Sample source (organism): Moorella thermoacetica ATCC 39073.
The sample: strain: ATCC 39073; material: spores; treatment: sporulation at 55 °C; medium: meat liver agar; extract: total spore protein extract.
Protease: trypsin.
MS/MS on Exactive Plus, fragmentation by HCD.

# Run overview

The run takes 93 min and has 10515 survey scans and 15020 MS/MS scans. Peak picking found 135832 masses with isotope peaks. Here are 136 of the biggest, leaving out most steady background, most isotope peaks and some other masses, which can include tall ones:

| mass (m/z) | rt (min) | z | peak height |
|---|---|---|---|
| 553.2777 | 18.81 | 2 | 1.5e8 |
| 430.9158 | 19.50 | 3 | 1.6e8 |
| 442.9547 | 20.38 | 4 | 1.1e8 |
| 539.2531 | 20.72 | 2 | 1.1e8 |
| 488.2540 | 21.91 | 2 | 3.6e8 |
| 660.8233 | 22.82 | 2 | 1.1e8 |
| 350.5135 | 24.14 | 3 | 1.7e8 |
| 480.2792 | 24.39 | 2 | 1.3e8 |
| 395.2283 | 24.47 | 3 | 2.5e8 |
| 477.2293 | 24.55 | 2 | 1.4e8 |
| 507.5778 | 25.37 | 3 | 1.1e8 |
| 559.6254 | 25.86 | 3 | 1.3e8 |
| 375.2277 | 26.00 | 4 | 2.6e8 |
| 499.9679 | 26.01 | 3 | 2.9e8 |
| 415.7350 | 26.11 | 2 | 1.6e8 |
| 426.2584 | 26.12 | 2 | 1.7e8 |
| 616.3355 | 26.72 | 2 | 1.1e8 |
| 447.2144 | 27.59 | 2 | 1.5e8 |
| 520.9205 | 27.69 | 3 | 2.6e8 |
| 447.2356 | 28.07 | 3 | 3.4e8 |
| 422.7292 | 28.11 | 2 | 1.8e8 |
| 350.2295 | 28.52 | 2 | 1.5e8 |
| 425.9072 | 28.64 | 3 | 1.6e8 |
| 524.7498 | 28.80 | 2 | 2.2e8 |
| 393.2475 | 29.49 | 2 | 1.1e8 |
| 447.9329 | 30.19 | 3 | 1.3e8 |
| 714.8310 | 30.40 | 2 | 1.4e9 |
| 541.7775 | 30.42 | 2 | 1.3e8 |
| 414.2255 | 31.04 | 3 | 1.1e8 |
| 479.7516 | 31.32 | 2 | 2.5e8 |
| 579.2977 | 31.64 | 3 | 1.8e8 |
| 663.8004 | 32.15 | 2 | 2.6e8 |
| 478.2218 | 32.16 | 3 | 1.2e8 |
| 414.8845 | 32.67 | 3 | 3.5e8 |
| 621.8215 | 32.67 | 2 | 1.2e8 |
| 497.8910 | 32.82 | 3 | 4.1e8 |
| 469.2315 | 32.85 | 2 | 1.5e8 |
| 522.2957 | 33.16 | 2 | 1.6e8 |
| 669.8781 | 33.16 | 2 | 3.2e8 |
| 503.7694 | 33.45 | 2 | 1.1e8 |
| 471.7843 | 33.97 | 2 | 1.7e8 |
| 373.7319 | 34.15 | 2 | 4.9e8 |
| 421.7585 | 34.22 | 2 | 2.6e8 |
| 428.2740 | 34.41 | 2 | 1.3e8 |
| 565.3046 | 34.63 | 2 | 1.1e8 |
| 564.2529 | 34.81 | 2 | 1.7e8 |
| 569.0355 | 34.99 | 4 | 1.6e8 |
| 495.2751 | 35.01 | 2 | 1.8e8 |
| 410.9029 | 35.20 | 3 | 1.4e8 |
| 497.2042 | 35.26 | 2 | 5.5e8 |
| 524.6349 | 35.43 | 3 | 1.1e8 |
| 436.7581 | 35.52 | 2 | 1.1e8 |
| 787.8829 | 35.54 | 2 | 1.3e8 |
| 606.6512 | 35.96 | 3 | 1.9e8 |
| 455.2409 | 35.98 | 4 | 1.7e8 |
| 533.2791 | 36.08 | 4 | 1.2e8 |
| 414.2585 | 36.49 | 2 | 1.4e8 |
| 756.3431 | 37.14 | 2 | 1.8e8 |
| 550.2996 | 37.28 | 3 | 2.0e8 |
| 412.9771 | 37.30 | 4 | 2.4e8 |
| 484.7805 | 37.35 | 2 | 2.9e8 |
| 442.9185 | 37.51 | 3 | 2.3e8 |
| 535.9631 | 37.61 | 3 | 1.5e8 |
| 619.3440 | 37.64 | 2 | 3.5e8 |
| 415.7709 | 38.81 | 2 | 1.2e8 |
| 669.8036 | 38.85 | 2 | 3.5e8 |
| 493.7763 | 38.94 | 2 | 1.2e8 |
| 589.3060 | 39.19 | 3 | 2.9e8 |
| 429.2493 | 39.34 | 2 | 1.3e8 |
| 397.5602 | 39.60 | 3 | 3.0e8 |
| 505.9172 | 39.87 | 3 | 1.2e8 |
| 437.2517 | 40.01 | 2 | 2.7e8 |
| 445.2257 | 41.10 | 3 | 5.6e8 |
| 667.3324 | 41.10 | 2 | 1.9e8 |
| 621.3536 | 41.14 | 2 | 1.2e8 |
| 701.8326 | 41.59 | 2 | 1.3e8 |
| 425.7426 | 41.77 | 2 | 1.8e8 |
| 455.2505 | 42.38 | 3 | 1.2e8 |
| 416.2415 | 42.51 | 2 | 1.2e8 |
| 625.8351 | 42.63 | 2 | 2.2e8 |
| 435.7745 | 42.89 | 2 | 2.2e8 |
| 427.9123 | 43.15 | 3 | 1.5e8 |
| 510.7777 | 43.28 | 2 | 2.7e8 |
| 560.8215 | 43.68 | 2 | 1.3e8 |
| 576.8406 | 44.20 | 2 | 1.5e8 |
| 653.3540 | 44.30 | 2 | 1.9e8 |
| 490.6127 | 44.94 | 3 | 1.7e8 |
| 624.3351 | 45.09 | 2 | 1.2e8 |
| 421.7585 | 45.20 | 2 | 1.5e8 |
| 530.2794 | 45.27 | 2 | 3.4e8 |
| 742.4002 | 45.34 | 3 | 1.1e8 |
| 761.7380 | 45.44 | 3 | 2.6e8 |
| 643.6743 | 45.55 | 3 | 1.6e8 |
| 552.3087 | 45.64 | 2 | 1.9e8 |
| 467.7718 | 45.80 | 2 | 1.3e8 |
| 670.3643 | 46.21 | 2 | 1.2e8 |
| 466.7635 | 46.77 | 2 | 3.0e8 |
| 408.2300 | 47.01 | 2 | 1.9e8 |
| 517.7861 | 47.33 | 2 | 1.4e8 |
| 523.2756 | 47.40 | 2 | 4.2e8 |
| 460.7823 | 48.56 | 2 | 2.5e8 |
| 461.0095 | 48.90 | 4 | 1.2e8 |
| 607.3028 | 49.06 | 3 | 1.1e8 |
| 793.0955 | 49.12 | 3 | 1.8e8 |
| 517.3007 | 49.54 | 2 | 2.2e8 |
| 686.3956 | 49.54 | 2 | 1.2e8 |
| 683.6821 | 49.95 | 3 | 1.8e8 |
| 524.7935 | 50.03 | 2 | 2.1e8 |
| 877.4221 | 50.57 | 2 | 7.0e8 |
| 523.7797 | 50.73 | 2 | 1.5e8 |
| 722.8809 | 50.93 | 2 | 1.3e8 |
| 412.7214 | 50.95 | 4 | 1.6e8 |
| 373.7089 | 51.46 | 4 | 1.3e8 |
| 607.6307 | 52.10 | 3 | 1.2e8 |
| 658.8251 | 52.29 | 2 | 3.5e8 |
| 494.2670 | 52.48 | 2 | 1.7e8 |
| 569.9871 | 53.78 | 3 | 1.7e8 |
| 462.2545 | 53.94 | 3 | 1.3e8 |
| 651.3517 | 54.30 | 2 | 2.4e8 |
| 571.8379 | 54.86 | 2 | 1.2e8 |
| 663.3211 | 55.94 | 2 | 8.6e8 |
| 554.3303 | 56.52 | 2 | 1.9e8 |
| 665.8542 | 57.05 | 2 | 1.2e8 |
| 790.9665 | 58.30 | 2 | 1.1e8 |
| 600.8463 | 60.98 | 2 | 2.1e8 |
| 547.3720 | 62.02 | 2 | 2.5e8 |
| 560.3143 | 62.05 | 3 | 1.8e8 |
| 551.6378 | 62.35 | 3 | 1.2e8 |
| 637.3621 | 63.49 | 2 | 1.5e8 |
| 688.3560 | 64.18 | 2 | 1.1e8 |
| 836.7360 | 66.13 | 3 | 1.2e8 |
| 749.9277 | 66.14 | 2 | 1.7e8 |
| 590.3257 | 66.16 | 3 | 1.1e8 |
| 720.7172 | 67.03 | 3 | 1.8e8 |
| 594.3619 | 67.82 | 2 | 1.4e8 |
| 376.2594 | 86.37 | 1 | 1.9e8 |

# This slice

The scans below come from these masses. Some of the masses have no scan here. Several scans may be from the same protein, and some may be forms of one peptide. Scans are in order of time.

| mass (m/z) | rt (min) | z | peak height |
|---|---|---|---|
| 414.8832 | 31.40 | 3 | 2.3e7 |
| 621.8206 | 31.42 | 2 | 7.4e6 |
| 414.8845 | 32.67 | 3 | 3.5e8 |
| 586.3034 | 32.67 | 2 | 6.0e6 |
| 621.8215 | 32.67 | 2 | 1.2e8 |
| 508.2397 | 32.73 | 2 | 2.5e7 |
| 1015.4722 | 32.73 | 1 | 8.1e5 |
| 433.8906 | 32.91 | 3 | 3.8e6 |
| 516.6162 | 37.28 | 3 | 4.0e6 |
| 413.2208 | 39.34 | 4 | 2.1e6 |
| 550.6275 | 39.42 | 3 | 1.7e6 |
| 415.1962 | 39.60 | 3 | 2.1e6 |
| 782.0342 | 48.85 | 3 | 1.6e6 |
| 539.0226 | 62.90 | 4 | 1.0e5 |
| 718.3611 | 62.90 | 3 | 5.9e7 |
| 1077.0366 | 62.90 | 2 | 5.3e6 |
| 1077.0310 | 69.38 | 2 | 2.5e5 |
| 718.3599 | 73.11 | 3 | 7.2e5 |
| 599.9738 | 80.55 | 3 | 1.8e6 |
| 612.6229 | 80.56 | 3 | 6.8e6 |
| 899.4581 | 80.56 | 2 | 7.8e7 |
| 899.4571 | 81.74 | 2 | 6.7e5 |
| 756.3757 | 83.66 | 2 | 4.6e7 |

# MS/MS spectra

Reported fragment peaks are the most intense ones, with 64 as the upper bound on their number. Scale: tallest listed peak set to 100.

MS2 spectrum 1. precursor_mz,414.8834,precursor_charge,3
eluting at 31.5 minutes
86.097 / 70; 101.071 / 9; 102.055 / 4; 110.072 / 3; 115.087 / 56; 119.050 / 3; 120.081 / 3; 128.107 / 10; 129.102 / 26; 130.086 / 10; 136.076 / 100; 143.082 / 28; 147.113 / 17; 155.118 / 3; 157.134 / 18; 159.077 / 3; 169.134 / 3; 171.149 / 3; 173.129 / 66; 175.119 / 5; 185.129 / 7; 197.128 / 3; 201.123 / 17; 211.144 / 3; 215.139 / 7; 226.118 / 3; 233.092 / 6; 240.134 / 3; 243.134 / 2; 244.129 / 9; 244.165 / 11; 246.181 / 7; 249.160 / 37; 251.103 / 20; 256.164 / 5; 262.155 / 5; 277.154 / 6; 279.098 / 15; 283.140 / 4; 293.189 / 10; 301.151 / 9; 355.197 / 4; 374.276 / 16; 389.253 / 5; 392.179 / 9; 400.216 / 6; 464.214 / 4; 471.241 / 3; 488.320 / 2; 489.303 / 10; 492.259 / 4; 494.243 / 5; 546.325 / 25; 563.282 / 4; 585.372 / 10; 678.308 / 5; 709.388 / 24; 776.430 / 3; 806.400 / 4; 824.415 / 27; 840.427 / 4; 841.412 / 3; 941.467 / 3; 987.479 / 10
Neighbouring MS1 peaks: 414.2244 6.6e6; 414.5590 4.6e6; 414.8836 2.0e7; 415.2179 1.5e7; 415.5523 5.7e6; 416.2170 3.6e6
Call: AALYDYGDKVK
Posterior probability: 0.99
Other contenders: nothing close
From: Oxalate oxidoreductase subunit alpha (Moth_1592, Q2RI41)
Ions assigned: 147.113 = y1 | 246.181 = y2 | 374.276 = y3 | 489.303 = y4 | 546.325 = y5 | 709.388 = y6 | 355.197 = y6^2 | 824.415 = y7 | 987.479 = y8 | 494.243 = y8^2 | 143.082 = b2 | 256.164 = b3 | 129.102 = y1-18 | 130.086 = y1-17 | 806.400 = y7-18 | 115.087 = a2 | 157.134 = int(AL-28) | 185.129 = int(AL) | 244.129 = int(DK) | 249.160 = int(LY-28) | 251.103 = int(YD-28) | 277.154 = int(LY) | 279.098 = int(YD) | 301.151 = int(GDK) | 392.179 = int(LYD) | 400.216 = int(GDKV) | 464.214 = int(YGDK) | 86.097 = imm(L/I) | 136.076 = imm(Y)

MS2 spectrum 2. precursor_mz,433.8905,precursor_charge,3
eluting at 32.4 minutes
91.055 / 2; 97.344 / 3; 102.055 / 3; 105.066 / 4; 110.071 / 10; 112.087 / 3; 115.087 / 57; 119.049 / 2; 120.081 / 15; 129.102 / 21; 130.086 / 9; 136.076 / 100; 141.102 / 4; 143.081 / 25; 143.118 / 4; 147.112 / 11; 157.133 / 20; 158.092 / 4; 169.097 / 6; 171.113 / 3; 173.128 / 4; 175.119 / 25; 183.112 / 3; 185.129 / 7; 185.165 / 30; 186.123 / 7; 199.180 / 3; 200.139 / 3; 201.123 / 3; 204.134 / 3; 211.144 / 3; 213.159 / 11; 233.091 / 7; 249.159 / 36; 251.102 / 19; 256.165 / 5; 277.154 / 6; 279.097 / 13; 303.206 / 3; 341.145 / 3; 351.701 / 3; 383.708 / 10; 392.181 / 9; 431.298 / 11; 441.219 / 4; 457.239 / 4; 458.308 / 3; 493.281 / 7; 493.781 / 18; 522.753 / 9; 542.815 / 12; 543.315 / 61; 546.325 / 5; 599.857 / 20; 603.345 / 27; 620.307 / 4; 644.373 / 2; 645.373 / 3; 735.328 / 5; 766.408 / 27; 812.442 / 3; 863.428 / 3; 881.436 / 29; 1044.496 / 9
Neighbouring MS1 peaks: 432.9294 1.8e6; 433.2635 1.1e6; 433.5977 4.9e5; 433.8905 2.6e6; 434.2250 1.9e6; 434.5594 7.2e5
Against scan 1, this peptide measures about 57.02 Da heavier. The peaks in common include scan 1's b2, b3 and y1. Moved by the same mass, divided by the ion's charge: scan 1's y3 to 431.298, y4 to 546.325, y5 to 603.345, y6 to 766.408, y6^2 to 383.708.
Call: AALYDYGDK(cam)VK
Posterior probability: 0.65
Other contenders: nothing close
From: Oxalate oxidoreductase subunit alpha (Moth_1592, Q2RI41), if the peptide is right
Ions assigned: 147.112 = y1 | 431.298 = y3 | 546.325 = y4 | 603.345 = y5 | 766.408 = y6 | 383.708 = y6^2 | 881.436 = y7 | 441.219 = y7^2 | 1044.496 = y8 | 522.753 = y8^2 | 143.081 = b2 | 256.165 = b3 | 129.102 = y1-18 | 130.086 = y1-17 | 863.428 = y7-18 | 115.087 = a2 | 157.133 = int(AL-28) | 185.129 = int(AL) | 249.159 = int(LY-28) | 251.102 = int(YD-28) | 277.154 = int(LY) | 279.097 = int(YD) | 392.181 = int(LYD) | 457.239 = int(GDK(cam)V) | 136.076 = imm(Y)

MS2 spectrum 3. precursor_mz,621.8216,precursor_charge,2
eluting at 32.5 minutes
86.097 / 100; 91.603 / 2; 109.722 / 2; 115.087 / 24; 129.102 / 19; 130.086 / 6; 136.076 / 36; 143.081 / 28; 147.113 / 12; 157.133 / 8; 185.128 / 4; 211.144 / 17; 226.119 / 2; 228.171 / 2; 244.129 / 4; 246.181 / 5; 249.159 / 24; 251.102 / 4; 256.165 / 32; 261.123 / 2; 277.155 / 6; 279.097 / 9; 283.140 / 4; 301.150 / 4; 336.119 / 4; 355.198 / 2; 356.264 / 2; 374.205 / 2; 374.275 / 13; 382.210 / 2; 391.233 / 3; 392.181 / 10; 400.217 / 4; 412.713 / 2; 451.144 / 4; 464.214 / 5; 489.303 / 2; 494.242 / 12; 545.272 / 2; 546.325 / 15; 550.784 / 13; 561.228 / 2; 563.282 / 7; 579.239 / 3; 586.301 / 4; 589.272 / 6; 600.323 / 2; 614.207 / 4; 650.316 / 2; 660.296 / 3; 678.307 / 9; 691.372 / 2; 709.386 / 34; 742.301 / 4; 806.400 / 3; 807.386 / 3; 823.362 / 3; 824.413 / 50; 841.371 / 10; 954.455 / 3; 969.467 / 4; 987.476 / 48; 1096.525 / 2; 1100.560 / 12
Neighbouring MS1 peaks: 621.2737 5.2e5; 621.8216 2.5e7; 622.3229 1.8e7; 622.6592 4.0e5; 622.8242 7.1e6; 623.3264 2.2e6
The same neutral mass as scan 1, in a different charge state. The peaks in common include that scan's y3, y4, y5, y6, y6^2, y7, y8 and y8^2.
Call: AALYDYGDKVK
Posterior probability: 0.99
Other contenders: nothing close
From: Oxalate oxidoreductase subunit alpha (Moth_1592, Q2RI41)
Ions assigned: 147.113 = y1 | 246.181 = y2 | 374.275 = y3 | 489.303 = y4 | 546.325 = y5 | 709.386 = y6 | 355.198 = y6^2 | 824.413 = y7 | 412.713 = y7^2 | 987.476 = y8 | 494.242 = y8^2 | 1100.560 = y9 | 550.784 = y9^2 | 586.301 = y10^2 | 143.081 = b2 | 256.165 = b3 | 1096.525 = b10 | 129.102 = y1-18 | 130.086 = y1-17 | 356.264 = y3-18 | 691.372 = y6-18 | 806.400 = y7-18 | 807.386 = y7-17 | 969.467 = y8-18 | 115.087 = a2 | 228.171 = a3 | 157.133 = int(AL-28) | 185.128 = int(AL) | 244.129 = int(DK) | 249.159 = int(LY-28) | 251.102 = int(YD-28) | 277.155 = int(LY) | 279.097 = int(YD) | 301.150 = int(GDK) | 336.119 = int(DYG) | 392.181 = int(LYD) | 400.217 = int(GDKV) | 451.144 = int(DYGD) | 464.214 = int(YGDK) | 86.097 = imm(L/I) | 136.076 = imm(Y)

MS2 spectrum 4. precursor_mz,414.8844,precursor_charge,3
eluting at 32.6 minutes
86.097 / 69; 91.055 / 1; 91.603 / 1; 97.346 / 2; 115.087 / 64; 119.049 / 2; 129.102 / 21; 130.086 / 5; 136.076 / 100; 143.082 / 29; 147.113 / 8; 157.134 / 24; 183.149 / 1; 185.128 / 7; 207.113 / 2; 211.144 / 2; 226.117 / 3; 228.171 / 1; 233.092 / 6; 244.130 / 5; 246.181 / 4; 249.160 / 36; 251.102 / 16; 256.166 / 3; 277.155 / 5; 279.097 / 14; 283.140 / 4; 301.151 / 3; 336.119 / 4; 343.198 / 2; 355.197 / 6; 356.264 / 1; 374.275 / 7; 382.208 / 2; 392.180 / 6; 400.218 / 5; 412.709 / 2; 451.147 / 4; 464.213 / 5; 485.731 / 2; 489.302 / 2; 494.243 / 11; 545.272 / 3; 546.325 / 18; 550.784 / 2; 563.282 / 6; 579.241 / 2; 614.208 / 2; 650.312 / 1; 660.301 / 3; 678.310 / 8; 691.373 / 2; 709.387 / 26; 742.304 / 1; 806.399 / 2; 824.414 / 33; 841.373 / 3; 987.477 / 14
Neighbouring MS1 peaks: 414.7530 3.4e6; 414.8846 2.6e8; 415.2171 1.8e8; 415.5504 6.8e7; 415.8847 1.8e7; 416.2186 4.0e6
Same neutral mass as scan 3, in a different charge state and at about the same time. Shared peaks include that scan's y5, y6, y6^2, y7, y7^2, y8, y8^2 and y9^2.
Call: AALYDYGDKVK
Posterior probability: 0.99
Other contenders: nothing close
From: Oxalate oxidoreductase subunit alpha (Moth_1592, Q2RI41)
Ions assigned: 147.113 = y1 | 246.181 = y2 | 374.275 = y3 | 489.302 = y4 | 546.325 = y5 | 709.387 = y6 | 355.197 = y6^2 | 824.414 = y7 | 412.709 = y7^2 | 987.477 = y8 | 494.243 = y8^2 | 550.784 = y9^2 | 143.082 = b2 | 256.166 = b3 | 129.102 = y1-18 | 130.086 = y1-17 | 356.264 = y3-18 | 691.373 = y6-18 | 806.399 = y7-18 | 485.731 = y8-17^2 | 115.087 = a2 | 228.171 = a3 | 157.134 = int(AL-28) | 185.128 = int(AL) | 244.130 = int(DK) | 249.160 = int(LY-28) | 251.102 = int(YD-28) | 277.155 = int(LY) | 279.097 = int(YD) | 301.151 = int(GDK) | 336.119 = int(DYG) | 343.198 = int(DKV) | 392.180 = int(LYD) | 400.218 = int(GDKV) | 451.147 = int(DYGD) | 464.213 = int(YGDK) | 86.097 = imm(L/I) | 136.076 = imm(Y)

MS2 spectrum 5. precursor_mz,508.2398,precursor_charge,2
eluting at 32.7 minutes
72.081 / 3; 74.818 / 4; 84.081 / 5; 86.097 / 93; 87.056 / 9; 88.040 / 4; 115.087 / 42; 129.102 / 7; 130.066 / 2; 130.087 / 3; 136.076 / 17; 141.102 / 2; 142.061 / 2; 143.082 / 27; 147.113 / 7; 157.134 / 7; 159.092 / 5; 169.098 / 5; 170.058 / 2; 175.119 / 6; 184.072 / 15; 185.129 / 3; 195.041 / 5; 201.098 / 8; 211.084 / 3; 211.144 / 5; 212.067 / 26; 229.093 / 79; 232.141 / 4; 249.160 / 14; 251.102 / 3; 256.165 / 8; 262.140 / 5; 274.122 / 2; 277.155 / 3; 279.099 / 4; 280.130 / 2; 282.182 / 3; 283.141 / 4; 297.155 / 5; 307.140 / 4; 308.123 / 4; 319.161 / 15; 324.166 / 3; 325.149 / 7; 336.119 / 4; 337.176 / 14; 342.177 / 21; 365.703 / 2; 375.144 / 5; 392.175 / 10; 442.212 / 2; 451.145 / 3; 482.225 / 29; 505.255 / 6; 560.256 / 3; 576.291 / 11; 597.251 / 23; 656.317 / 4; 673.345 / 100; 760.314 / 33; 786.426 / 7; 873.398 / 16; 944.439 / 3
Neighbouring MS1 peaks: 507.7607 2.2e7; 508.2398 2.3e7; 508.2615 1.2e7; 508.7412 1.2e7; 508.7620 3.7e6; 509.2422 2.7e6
Relative to scan 1, this peptide measures about 227.16 Da lighter. Recurring here: scan 1's b2, b3 and y1. Shifted by that mass: scan 1's y4 to 262.140 (y2 here), y5 to 319.161 (y3 here), y6 to 482.225 (y4 here), y7 to 597.251 (y5 here), y8 to 760.314 (y6 here).
Call: AALYDYGDK
Posterior probability: 0.99
Other contenders: nothing close
From: Oxalate oxidoreductase subunit alpha (Moth_1592, Q2RI41)
Ions assigned: 147.113 = y1 | 262.140 = y2 | 319.161 = y3 | 482.225 = y4 | 597.251 = y5 | 760.314 = y6 | 873.398 = y7 | 944.439 = y8 | 143.082 = b2 | 256.165 = b3 | 129.102 = y1-18 | 130.087 = y1-17 | 115.087 = a2 | 157.134 = int(AL-28) | 185.129 = int(AL) | 249.160 = int(LY-28) | 251.102 = int(YD-28) | 277.155 = int(LY) | 279.099 = int(YD) | 336.119 = int(DYG) | 451.145 = int(DYGD) | 84.081 = imm(K-17) | 86.097 = imm(L/I) | 88.040 = imm(D) | 136.076 = imm(Y)
Apparently also in the isolation window: NNLPAIC(cam)GR, 2+, precursor 507.76. Ions: 175.119 = y1 | 229.093 = b2 | 232.141 = y2 | 342.177 = b3 | 505.255 = y4 | 576.291 = y5 | 673.345 = y6 | 786.426 = y7

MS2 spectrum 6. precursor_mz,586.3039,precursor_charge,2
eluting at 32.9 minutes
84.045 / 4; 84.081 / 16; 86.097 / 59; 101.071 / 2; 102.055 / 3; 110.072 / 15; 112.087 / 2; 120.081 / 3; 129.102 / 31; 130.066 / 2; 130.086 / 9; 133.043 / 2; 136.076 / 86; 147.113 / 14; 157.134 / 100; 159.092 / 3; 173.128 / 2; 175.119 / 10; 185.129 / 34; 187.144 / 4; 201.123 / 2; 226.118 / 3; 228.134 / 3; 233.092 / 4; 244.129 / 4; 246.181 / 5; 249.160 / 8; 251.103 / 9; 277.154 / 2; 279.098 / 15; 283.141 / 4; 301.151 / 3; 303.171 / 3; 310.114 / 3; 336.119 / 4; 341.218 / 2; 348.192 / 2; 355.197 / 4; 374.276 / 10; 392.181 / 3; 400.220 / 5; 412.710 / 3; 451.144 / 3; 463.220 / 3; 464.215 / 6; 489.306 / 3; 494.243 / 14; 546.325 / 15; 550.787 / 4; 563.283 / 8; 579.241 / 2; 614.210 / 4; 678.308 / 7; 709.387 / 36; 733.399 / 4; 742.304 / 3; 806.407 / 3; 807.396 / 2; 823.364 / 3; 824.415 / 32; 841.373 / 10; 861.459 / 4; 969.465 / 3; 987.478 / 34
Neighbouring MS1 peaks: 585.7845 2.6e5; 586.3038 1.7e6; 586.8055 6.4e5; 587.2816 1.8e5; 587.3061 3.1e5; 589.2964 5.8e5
Compared with scan 1, this peptide measures about 71.04 Da lighter. The peaks in common include that scan's y3, y4, y5, y6, y6^2, y7, y8 and y8^2. Moved by the same mass: scan 1's b3 to 185.129 (b2 here).
Call: ALYDYGDKVK
Posterior probability: 0.99
Other contenders: nothing close
From: Oxalate oxidoreductase subunit alpha (Moth_1592, Q2RI41)
Ions assigned: 147.113 = y1 | 246.181 = y2 | 374.276 = y3 | 489.306 = y4 | 546.325 = y5 | 709.387 = y6 | 355.197 = y6^2 | 824.415 = y7 | 412.710 = y7^2 | 987.478 = y8 | 494.243 = y8^2 | 550.787 = y9^2 | 185.129 = b2 | 348.192 = b3 | 463.220 = b4 | 129.102 = y1-18 | 130.086 = y1-17 | 806.407 = y7-18 | 807.396 = y7-17 | 969.465 = y8-18 | 157.134 = a2 | 244.129 = int(DK) | 249.160 = int(LY-28) | 251.103 = int(YD-28) | 277.154 = int(LY) | 279.098 = int(YD) | 301.151 = int(GDK) | 336.119 = int(DYG) | 392.181 = int(LYD) | 400.220 = int(GDKV) | 451.144 = int(DYGD) | 464.215 = int(YGDK) | 84.081 = imm(K-17) | 86.097 = imm(L/I) | 136.076 = imm(Y)

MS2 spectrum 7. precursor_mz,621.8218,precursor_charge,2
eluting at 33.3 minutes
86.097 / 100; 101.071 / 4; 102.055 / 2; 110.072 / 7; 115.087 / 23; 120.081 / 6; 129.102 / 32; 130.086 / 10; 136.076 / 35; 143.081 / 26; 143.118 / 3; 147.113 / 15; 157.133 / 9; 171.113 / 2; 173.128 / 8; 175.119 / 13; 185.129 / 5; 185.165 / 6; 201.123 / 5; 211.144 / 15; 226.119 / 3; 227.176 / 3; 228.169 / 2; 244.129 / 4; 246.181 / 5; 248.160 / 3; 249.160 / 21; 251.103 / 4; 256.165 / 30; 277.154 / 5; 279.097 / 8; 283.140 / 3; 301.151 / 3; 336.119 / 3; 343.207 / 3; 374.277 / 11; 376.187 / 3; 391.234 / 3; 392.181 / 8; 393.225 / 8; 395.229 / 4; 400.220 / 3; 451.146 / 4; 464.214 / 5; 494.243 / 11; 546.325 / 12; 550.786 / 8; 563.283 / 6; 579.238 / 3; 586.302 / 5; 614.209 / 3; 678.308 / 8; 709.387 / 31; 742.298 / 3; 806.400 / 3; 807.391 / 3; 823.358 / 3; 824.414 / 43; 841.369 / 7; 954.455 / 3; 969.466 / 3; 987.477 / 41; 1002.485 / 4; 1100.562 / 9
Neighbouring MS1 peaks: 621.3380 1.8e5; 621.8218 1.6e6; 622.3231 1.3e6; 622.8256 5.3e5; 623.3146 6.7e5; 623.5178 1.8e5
The same precursor as scan 3. Recurring here: that scan's y5, y6, y7, y8, y8^2, y9, y9^2 and y10^2.
Call: AALYDYGDKVK
Posterior probability: 0.99
Other contenders: nothing close
From: Oxalate oxidoreductase subunit alpha (Moth_1592, Q2RI41)
Ions assigned: 147.113 = y1 | 246.181 = y2 | 374.277 = y3 | 546.325 = y5 | 709.387 = y6 | 824.414 = y7 | 987.477 = y8 | 494.243 = y8^2 | 1100.562 = y9 | 550.786 = y9^2 | 586.302 = y10^2 | 143.081 = b2 | 256.165 = b3 | 129.102 = y1-18 | 130.086 = y1-17 | 806.400 = y7-18 | 807.391 = y7-17 | 969.466 = y8-18 | 115.087 = a2 | 228.169 = a3 | 157.133 = int(AL-28) | 185.129 = int(AL) | 244.129 = int(DK) | 249.160 = int(LY-28) | 251.103 = int(YD-28) | 277.154 = int(LY) | 279.097 = int(YD) | 301.151 = int(GDK) | 336.119 = int(DYG) | 392.181 = int(LYD) | 400.220 = int(GDKV) | 451.146 = int(DYGD) | 464.214 = int(YGDK) | 86.097 = imm(L/I) | 136.076 = imm(Y)

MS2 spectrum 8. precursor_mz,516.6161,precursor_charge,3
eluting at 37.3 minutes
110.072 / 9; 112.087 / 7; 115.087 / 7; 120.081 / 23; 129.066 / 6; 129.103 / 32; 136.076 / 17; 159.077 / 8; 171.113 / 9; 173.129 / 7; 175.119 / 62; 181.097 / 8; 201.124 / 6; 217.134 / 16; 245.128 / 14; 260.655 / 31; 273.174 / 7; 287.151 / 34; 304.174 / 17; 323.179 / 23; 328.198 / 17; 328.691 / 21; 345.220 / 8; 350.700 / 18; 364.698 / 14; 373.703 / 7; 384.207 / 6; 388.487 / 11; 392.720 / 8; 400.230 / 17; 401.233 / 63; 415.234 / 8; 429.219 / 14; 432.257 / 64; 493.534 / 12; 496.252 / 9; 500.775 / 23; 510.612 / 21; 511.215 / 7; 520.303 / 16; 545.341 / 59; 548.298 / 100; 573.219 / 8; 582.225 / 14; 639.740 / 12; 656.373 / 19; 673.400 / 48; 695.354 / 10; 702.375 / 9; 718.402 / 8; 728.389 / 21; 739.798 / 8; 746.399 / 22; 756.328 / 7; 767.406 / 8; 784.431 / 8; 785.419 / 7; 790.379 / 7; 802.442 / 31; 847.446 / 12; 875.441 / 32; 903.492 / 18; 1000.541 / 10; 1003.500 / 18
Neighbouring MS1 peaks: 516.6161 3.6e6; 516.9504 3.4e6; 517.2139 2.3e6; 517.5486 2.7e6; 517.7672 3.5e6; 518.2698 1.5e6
Call: FRPFPTEQIKER
Posterior probability: 0.99
Other contenders: nothing close
From: Oxalate oxidoreductase subunit alpha (Moth_1592, Q2RI41)
Ions assigned: 175.119 = y1 | 432.257 = y3 | 545.341 = y4 | 273.174 = y4^2 | 673.400 = y5 | 802.442 = y6 | 903.492 = y7 | 1000.541 = y8 | 500.775 = y8^2 | 304.174 = b2 | 401.233 = b3 | 548.298 = b4 | 323.179 = b5^2 | 746.399 = b6 | 373.703 = b6^2 | 875.441 = b7 | 1003.500 = b8 | 415.234 = y3-17 | 656.373 = y5-17 | 328.198 = y5-18^2 | 328.691 = y5-17^2 | 784.431 = y6-18 | 785.419 = y6-17 | 392.720 = y6-18^2 | 287.151 = b2-17 | 384.207 = b3-17 | 728.389 = b6-18 | 364.698 = b6-18^2 | 429.219 = b7-18^2 | 520.303 = a4 | 718.402 = a6 | 847.446 = a7 | 510.612 = precursor-18^3 | 217.134 = int(PF-28) | 245.128 = int(PF) | 112.087 = imm(R-17) | 120.081 = imm(F)

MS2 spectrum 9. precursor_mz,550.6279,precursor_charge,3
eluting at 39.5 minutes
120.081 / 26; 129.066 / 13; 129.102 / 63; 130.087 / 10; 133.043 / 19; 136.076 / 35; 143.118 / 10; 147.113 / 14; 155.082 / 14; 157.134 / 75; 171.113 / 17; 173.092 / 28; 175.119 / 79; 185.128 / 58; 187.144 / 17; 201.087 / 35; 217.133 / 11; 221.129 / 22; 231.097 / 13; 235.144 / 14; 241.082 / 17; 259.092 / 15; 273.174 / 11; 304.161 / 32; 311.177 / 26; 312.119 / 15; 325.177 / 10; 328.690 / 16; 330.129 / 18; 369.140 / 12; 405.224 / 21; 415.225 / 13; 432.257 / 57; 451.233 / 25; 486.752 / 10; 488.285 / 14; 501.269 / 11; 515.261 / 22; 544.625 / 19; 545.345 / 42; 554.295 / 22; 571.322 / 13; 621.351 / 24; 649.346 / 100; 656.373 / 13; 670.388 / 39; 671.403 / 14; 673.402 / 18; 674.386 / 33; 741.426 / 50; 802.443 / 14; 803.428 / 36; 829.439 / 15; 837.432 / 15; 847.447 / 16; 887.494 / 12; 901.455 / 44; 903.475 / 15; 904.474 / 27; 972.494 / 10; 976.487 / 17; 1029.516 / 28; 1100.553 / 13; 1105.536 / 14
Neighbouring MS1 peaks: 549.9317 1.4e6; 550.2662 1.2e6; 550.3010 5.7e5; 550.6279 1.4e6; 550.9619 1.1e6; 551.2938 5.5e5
Against scan 8, this peptide measures about 102.04 Da heavier. The peaks in common include that scan's y1, y3, y4 and y4^2. Shifted by that mass: scan 8's b8 to 1105.536 (b9 here), y6 to 904.474 (y7 here).
Call: TFRPFPTEQ(deam)IKER
Posterior probability: 0.99
Other contenders: nothing close
From: Oxalate oxidoreductase subunit alpha (Moth_1592, Q2RI41)
Ions assigned: 175.119 = y1 | 304.161 = y2 | 432.257 = y3 | 545.345 = y4 | 273.174 = y4^2 | 674.386 = y5 | 803.428 = y6 | 904.474 = y7 | 501.269 = y8^2 | 405.224 = b3 | 649.346 = b5 | 325.177 = b5^2 | 847.447 = b7 | 976.487 = b8 | 1105.536 = b9 | 415.225 = y3-17 | 656.373 = y5-18 | 328.690 = y5-18^2 | 829.439 = b7-18 | 221.129 = a2 | 621.351 = a5 | 544.625 = precursor-18^3 | 120.081 = imm(F)

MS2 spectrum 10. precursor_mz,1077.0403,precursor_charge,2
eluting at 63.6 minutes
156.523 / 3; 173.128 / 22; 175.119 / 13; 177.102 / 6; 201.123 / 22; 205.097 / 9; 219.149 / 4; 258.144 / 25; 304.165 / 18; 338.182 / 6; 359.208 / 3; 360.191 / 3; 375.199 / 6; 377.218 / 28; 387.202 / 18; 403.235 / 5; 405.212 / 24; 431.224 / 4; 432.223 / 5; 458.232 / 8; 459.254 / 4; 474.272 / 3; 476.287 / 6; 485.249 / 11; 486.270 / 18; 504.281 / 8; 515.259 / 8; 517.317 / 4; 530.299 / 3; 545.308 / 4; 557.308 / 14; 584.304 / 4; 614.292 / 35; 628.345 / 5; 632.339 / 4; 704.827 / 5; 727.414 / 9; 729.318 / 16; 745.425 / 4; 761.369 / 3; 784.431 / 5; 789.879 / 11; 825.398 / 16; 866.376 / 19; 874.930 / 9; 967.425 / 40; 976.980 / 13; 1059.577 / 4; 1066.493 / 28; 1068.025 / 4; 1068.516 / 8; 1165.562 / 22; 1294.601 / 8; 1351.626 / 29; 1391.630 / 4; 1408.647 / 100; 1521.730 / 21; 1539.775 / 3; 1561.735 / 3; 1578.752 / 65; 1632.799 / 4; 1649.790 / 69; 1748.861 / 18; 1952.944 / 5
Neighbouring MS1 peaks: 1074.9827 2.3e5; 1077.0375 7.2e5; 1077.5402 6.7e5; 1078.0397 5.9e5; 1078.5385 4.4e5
Call: TVGFVAGLGGEVVTHDEFYR
Posterior probability: 0.99
Other contenders: nothing close
From: Oxalate oxidoreductase subunit alpha (Moth_1592, Q2RI41)
Ions assigned: 175.119 = y1 | 338.182 = y2 | 485.249 = y3 | 614.292 = y4 | 729.318 = y5 | 866.376 = y6 | 967.425 = y7 | 1066.493 = y8 | 1165.562 = y9 | 1294.601 = y10 | 1351.626 = y11 | 1408.647 = y12 | 704.827 = y12^2 | 1521.730 = y13 | 761.369 = y13^2 | 1578.752 = y14 | 789.879 = y14^2 | 1649.790 = y15 | 825.398 = y15^2 | 1748.861 = y16 | 874.930 = y16^2 | 1952.944 = y18 | 976.980 = y18^2 | 201.123 = b2 | 258.144 = b3 | 405.212 = b4 | 504.281 = b5 | 632.339 = b7 | 745.425 = b8 | 1539.775 = b16 | 1391.630 = y12-17 | 1561.735 = y14-17 | 387.202 = b4-18 | 486.270 = b5-18 | 557.308 = b6-18 | 727.414 = b8-18 | 784.431 = b9-18 | 173.128 = a2 | 377.218 = a4 | 476.287 = a5 | 1068.025 = precursor-18^2 | 1068.516 = precursor-17^2 | 177.102 = int(GF-28) | 205.097 = int(GF) | 304.165 = int(VGF) | 375.199 = int(GFVA) | 403.235 = int(VGFV)

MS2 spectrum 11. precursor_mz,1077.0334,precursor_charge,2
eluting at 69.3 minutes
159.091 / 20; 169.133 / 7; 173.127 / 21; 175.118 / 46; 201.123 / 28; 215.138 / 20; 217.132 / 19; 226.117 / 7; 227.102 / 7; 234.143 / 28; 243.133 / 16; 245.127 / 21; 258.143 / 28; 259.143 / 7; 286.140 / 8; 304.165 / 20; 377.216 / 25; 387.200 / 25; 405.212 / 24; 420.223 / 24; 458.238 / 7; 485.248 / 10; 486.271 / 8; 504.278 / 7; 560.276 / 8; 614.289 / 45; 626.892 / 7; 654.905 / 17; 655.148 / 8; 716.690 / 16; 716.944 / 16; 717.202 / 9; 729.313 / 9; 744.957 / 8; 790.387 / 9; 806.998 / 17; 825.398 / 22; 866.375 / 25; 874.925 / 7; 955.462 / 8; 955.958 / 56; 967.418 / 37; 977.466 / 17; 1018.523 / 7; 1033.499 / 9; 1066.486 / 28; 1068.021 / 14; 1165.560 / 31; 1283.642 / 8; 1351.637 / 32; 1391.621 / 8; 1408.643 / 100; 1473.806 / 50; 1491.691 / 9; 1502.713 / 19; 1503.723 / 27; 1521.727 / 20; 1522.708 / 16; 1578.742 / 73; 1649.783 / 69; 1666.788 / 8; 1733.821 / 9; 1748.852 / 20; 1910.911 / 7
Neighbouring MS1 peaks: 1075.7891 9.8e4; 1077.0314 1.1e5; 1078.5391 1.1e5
Same precursor as scan 10, but 6 min later. Shared peaks include that scan's y11, y12, y13, y14, y15, y15^2, y16 and y16^2.
Call: TVGFVAGLGGEVVTHDEFYR
Posterior probability: 0.99
Other contenders: nothing close
From: Oxalate oxidoreductase subunit alpha (Moth_1592, Q2RI41)
Ions assigned: 175.118 = y1 | 485.248 = y3 | 614.289 = y4 | 729.313 = y5 | 866.375 = y6 | 967.418 = y7 | 1066.486 = y8 | 1165.560 = y9 | 1351.637 = y11 | 1408.643 = y12 | 1521.727 = y13 | 1578.742 = y14 | 1649.783 = y15 | 825.398 = y15^2 | 1748.852 = y16 | 874.925 = y16^2 | 201.123 = b2 | 258.143 = b3 | 405.212 = b4 | 504.278 = b5 | 1391.621 = y12-17 | 1503.723 = y13-18 | 387.200 = b4-18 | 486.271 = b5-18 | 173.127 = a2 | 377.216 = a4 | 1068.021 = precursor-18^2 | 286.140 = int(GEV) | 304.165 = int(VGF)

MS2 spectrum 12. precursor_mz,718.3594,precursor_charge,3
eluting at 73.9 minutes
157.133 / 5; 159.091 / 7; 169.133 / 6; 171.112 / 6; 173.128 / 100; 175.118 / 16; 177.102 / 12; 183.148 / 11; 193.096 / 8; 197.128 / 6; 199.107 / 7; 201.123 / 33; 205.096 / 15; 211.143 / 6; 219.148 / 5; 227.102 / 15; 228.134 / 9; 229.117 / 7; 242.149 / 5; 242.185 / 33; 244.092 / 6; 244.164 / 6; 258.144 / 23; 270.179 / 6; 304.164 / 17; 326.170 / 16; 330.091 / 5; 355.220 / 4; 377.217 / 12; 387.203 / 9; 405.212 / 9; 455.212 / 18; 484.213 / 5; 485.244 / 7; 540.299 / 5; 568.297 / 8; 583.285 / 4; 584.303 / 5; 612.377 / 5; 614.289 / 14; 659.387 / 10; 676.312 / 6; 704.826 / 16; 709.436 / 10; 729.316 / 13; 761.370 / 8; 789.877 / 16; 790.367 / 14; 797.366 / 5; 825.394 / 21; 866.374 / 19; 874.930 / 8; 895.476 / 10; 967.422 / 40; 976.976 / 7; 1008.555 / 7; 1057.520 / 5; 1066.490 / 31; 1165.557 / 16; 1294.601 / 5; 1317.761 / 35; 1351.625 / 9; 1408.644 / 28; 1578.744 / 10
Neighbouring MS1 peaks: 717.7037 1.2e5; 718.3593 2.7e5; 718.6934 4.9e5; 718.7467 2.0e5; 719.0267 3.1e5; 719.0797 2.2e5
The same neutral mass as scan 11, at another charge, but 5 min later. Shared peaks include scan 11's y7, y8, y9, y11, y12, y14, y15^2 and y16^2.
Call: TVGFVAGLGGEVVTHDEFYR
Posterior probability: 0.99
Other contenders: nothing close
From: Oxalate oxidoreductase subunit alpha (Moth_1592, Q2RI41)
Ions assigned: 175.118 = y1 | 485.244 = y3 | 614.289 = y4 | 729.316 = y5 | 866.374 = y6 | 967.422 = y7 | 484.213 = y7^2 | 1066.490 = y8 | 1165.557 = y9 | 583.285 = y9^2 | 1294.601 = y10 | 1351.625 = y11 | 676.312 = y11^2 | 1408.644 = y12 | 704.826 = y12^2 | 761.370 = y13^2 | 1578.744 = y14 | 789.877 = y14^2 | 825.394 = y15^2 | 874.930 = y16^2 | 976.976 = y18^2 | 201.123 = b2 | 258.144 = b3 | 405.212 = b4 | 387.203 = b4-18 | 173.128 = a2 | 377.217 = a4 | 171.112 = int(VA) | 177.102 = int(GF-28) | 205.096 = int(GF) | 228.134 = int(VAG) | 229.117 = int(EV) | 242.149 = int(AGL) | 244.092 = int(GGE) | 304.164 = int(VGF)

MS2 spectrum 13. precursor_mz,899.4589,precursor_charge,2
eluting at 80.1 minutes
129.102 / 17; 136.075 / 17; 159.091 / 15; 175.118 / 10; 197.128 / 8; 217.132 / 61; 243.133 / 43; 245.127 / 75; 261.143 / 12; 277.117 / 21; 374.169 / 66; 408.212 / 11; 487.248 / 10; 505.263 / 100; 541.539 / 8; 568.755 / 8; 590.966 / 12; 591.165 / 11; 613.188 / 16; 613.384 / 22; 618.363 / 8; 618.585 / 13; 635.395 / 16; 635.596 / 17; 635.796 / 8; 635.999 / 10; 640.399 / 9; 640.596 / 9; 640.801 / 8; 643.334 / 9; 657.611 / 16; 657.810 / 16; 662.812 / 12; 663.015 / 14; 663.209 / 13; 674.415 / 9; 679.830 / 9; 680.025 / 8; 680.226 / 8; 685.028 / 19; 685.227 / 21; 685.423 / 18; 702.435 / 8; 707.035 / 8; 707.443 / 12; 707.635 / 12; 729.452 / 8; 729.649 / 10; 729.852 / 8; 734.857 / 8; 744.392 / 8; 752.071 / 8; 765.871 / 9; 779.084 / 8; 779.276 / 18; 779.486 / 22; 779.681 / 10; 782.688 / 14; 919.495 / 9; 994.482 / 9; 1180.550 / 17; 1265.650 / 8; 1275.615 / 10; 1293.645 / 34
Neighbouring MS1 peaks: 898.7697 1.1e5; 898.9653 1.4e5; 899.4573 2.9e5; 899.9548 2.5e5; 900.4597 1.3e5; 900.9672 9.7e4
Call: TGKVEQTSYWIPFEL
Posterior probability: 0.99
Other contenders: nothing close
From: Oxalate oxidoreductase subunit alpha (Moth_1592, Q2RI41)
Ions assigned: 261.143 = y2 | 408.212 = y3 | 505.263 = y4 | 643.334 = b6 | 744.392 = b7 | 994.482 = b9 | 1180.550 = b10 | 1293.645 = b11 | 243.133 = y2-18 | 487.248 = y4-18 | 1275.615 = b11-18 | 1265.650 = a11 | 374.169 = int(PFE) | 136.075 = imm(Y) | 159.091 = imm(W)

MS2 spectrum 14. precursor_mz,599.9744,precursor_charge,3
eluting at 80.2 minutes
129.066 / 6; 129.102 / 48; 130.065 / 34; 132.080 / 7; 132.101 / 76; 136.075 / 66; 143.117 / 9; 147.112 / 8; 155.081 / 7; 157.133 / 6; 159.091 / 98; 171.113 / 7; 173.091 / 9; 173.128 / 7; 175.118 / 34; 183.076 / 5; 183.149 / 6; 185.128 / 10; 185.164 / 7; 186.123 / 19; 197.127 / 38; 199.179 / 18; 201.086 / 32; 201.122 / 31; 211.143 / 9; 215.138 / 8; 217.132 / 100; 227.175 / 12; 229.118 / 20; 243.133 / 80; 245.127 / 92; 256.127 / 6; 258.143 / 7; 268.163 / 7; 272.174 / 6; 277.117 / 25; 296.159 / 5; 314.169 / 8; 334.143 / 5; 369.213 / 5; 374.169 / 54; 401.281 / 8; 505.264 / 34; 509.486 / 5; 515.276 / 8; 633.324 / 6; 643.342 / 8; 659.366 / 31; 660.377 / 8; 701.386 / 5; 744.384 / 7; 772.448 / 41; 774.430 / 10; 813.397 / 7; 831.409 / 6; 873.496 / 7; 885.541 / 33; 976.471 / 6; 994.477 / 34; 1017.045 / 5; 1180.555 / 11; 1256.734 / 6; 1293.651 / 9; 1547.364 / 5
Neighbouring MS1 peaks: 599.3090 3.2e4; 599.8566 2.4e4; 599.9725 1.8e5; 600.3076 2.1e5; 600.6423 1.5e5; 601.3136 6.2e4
The same neutral mass as scan 13, in a different charge state and at about the same time. Recurring here: scan 13's b6, b7, b9, b10, b11 and y4.
Call: TGKVEQTSYWIPFEL
Posterior probability: 0.99
Other contenders: nothing close
From: Oxalate oxidoreductase subunit alpha (Moth_1592, Q2RI41)
Ions assigned: 132.101 = y1 | 505.264 = y4 | 515.276 = b5 | 258.143 = b5^2 | 643.342 = b6 | 744.384 = b7 | 831.409 = b8 | 994.477 = b9 | 1180.555 = b10 | 1293.651 = b11 | 243.133 = y2-18 | 369.213 = b4-17 | 813.397 = b8-18 | 976.471 = b9-18 | 374.169 = int(PFE) | 136.075 = imm(Y) | 159.091 = imm(W)

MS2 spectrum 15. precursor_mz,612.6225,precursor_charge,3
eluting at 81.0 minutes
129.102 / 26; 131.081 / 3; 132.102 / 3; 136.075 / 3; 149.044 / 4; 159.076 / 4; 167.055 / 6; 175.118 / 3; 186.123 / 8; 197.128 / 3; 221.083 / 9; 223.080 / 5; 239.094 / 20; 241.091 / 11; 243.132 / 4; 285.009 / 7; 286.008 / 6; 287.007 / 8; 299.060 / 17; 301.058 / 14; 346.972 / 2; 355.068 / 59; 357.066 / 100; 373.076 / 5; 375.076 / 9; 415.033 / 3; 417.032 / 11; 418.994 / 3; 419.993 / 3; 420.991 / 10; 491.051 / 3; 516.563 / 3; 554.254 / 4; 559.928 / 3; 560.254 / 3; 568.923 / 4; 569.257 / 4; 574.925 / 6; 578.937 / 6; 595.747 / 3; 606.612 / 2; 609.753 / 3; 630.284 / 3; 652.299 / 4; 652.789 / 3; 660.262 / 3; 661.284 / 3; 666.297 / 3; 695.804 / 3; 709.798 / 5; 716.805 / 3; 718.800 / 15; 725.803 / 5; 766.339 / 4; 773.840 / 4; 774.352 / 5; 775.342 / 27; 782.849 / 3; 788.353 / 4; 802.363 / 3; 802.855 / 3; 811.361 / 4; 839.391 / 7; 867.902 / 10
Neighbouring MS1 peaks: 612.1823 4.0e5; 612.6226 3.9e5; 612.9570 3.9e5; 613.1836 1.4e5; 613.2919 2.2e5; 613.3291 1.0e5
Call: TGKVEQTSYWIPFEL and a calcium ion in place of two protons (+37.947 Da), position not fixed by the fragments
Posterior probability: 0.35
Other contenders: nothing close
From: Oxalate oxidoreductase subunit alpha (Moth_1592, Q2RI41), if the peptide is right
Ions assigned: 132.102 = y1 | 839.391 = y13^2 | 559.928 = y13^3 | 867.902 = y14^2 | 578.937 = y14^3 | 159.076 = b2 | 609.753 = b10^2 | 666.297 = b11^2 | 788.353 = b13^2 | 243.132 = y2-18 | 131.081 = a2 | 606.612 = precursor-18^3 | 136.075 = imm(Y)

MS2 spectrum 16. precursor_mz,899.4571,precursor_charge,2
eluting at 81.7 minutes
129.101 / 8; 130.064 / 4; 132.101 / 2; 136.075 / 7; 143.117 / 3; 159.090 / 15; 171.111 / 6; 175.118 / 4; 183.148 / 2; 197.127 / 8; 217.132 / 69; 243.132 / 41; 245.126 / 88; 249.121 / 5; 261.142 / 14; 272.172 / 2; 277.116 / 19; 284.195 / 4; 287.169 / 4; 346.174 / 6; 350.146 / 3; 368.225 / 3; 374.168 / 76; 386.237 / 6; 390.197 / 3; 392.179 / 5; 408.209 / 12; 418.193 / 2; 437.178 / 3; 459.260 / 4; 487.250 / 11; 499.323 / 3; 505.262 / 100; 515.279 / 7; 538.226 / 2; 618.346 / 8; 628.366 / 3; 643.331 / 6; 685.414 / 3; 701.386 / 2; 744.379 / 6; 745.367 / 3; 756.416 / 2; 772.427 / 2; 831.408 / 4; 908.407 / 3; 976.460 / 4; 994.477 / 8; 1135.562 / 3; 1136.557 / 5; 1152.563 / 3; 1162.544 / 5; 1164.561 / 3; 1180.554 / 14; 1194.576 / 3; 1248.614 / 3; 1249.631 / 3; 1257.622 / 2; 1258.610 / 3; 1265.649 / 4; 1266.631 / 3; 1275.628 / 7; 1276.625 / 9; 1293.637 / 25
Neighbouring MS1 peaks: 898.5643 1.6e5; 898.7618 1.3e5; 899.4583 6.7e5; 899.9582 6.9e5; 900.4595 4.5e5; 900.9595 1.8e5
The same neutral mass as scan 14, at another charge, but 2 min later. Recurring here: that scan's b6, b7, b8, b9, b10, b11, y1 and y4.
Call: TGKVEQTSYWIPFEL
Posterior probability: 0.99
Other contenders: nothing close
From: Oxalate oxidoreductase subunit alpha (Moth_1592, Q2RI41)
Ions assigned: 132.101 = y1 | 261.142 = y2 | 408.209 = y3 | 505.262 = y4 | 618.346 = y5 | 287.169 = b3 | 386.237 = b4 | 515.279 = b5 | 643.331 = b6 | 744.379 = b7 | 831.408 = b8 | 994.477 = b9 | 1180.554 = b10 | 1293.637 = b11 | 243.132 = y2-18 | 390.197 = y3-18 | 487.250 = y4-18 | 368.225 = b4-18 | 976.460 = b9-18 | 1162.544 = b10-18 | 1275.628 = b11-18 | 1152.563 = a10 | 1265.649 = a11 | 217.132 = int(PF-28) | 245.126 = int(PF) | 249.121 = int(FE-28) | 277.116 = int(FE) | 350.146 = int(YW) | 374.168 = int(PFE) | 437.178 = int(SYW) | 538.226 = int(TSYW) | 136.075 = imm(Y) | 159.090 = imm(W) | 1276.625 = b11-18+i

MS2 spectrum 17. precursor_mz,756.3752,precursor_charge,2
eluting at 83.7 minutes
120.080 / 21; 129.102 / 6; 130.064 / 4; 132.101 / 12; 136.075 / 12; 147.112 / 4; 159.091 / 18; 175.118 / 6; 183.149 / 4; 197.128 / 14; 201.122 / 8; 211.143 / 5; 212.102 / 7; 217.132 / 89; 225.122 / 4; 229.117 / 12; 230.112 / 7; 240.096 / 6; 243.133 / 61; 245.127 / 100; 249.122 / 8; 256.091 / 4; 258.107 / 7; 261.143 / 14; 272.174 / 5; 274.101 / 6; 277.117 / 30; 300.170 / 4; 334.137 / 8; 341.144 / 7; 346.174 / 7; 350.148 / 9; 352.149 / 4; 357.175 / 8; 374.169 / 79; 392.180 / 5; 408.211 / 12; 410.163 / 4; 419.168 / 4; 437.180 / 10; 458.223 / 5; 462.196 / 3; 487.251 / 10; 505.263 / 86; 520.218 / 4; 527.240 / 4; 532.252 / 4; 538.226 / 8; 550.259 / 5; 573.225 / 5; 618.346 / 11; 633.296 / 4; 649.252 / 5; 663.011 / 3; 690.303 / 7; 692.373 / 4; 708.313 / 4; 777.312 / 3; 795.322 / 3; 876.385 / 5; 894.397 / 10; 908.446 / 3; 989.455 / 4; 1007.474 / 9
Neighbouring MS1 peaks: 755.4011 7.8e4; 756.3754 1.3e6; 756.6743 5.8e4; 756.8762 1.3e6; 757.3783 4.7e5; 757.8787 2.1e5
Relative to scan 16, the neutral mass is about 286.16 Da lighter. The peaks in common include that scan's y1, y2, y3, y4 and y5. Shifted by that mass: scan 16's b5 to 229.117 (b2 here), b6 to 357.175 (b3 here), b7 to 458.223 (b4 here), b9 to 708.313 (b6 here), b10 to 894.397 (b7 here).
Call: VEQTSYWIPFEL
Posterior probability: 0.99
Other contenders: nothing close
From: Oxalate oxidoreductase subunit alpha (Moth_1592, Q2RI41)
Ions assigned: 132.101 = y1 | 261.143 = y2 | 408.211 = y3 | 505.263 = y4 | 618.346 = y5 | 229.117 = b2 | 357.175 = b3 | 458.223 = b4 | 708.313 = b6 | 894.397 = b7 | 1007.474 = b8 | 243.133 = y2-18 | 487.251 = y4-18 | 527.240 = b5-18 | 690.303 = b6-18 | 876.385 = b7-18 | 201.122 = a2 | 334.137 = int(TSY-18) | 352.149 = int(TSY) | 374.169 = int(PFE) | 419.168 = int(SYW-18) | 437.180 = int(SYW) | 538.226 = int(TSYW) | 550.259 = int(SYWI) | 120.080 = imm(F) | 136.075 = imm(Y) | 159.091 = imm(W)

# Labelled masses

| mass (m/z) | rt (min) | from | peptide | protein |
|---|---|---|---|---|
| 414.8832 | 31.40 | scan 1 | AALYDYGDKVK | Moth_1592 |
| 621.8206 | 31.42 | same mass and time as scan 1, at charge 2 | AALYDYGDKVK | Moth_1592 |
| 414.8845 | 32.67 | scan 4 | AALYDYGDKVK | Moth_1592 |
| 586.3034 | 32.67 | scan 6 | ALYDYGDKVK | Moth_1592 |
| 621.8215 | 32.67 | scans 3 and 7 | AALYDYGDKVK | Moth_1592 |
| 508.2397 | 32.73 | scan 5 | AALYDYGDK | Moth_1592 |
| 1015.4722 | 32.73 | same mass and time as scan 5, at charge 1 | AALYDYGDK | Moth_1592 |
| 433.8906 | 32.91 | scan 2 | AALYDYGDK(cam)VK (uncertain) | Moth_1592, if the peptide is right |
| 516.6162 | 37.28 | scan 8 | FRPFPTEQIKER | Moth_1592 |
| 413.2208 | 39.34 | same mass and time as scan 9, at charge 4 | TFRPFPTEQ(deam)IKER | Moth_1592 |
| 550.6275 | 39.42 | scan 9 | TFRPFPTEQ(deam)IKER | Moth_1592 |
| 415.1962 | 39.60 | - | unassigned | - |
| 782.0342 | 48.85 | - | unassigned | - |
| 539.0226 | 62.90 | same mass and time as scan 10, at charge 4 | TVGFVAGLGGEVVTHDEFYR | Moth_1592 |
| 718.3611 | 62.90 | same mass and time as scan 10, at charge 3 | TVGFVAGLGGEVVTHDEFYR | Moth_1592 |
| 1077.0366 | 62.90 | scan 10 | TVGFVAGLGGEVVTHDEFYR | Moth_1592 |
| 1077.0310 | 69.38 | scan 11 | TVGFVAGLGGEVVTHDEFYR | Moth_1592 |
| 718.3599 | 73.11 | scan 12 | TVGFVAGLGGEVVTHDEFYR | Moth_1592 |
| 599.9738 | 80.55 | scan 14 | TGKVEQTSYWIPFEL | Moth_1592 |
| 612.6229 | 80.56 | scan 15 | TGKVEQTSYWIPFEL with a calcium ion in place of two protons (+37.947 Da) (unlocalised) (only a guess) | Moth_1592, if the peptide is right |
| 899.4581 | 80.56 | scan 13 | TGKVEQTSYWIPFEL | Moth_1592 |
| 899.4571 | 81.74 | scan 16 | TGKVEQTSYWIPFEL | Moth_1592 |
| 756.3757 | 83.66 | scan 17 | VEQTSYWIPFEL | Moth_1592 |

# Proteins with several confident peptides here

- Scans 1, 3, 4, 5, 6, 7, 8, 9, 10, 11, 12, 13, 14, 16 and 17: 8 peptides of Oxalate oxidoreductase subunit alpha (Moth_1592, Q2RI41). These scans cover residues 297-309, 340-370 and 381-395 of its 395 residues. Scans 2 and 15 may belong here too.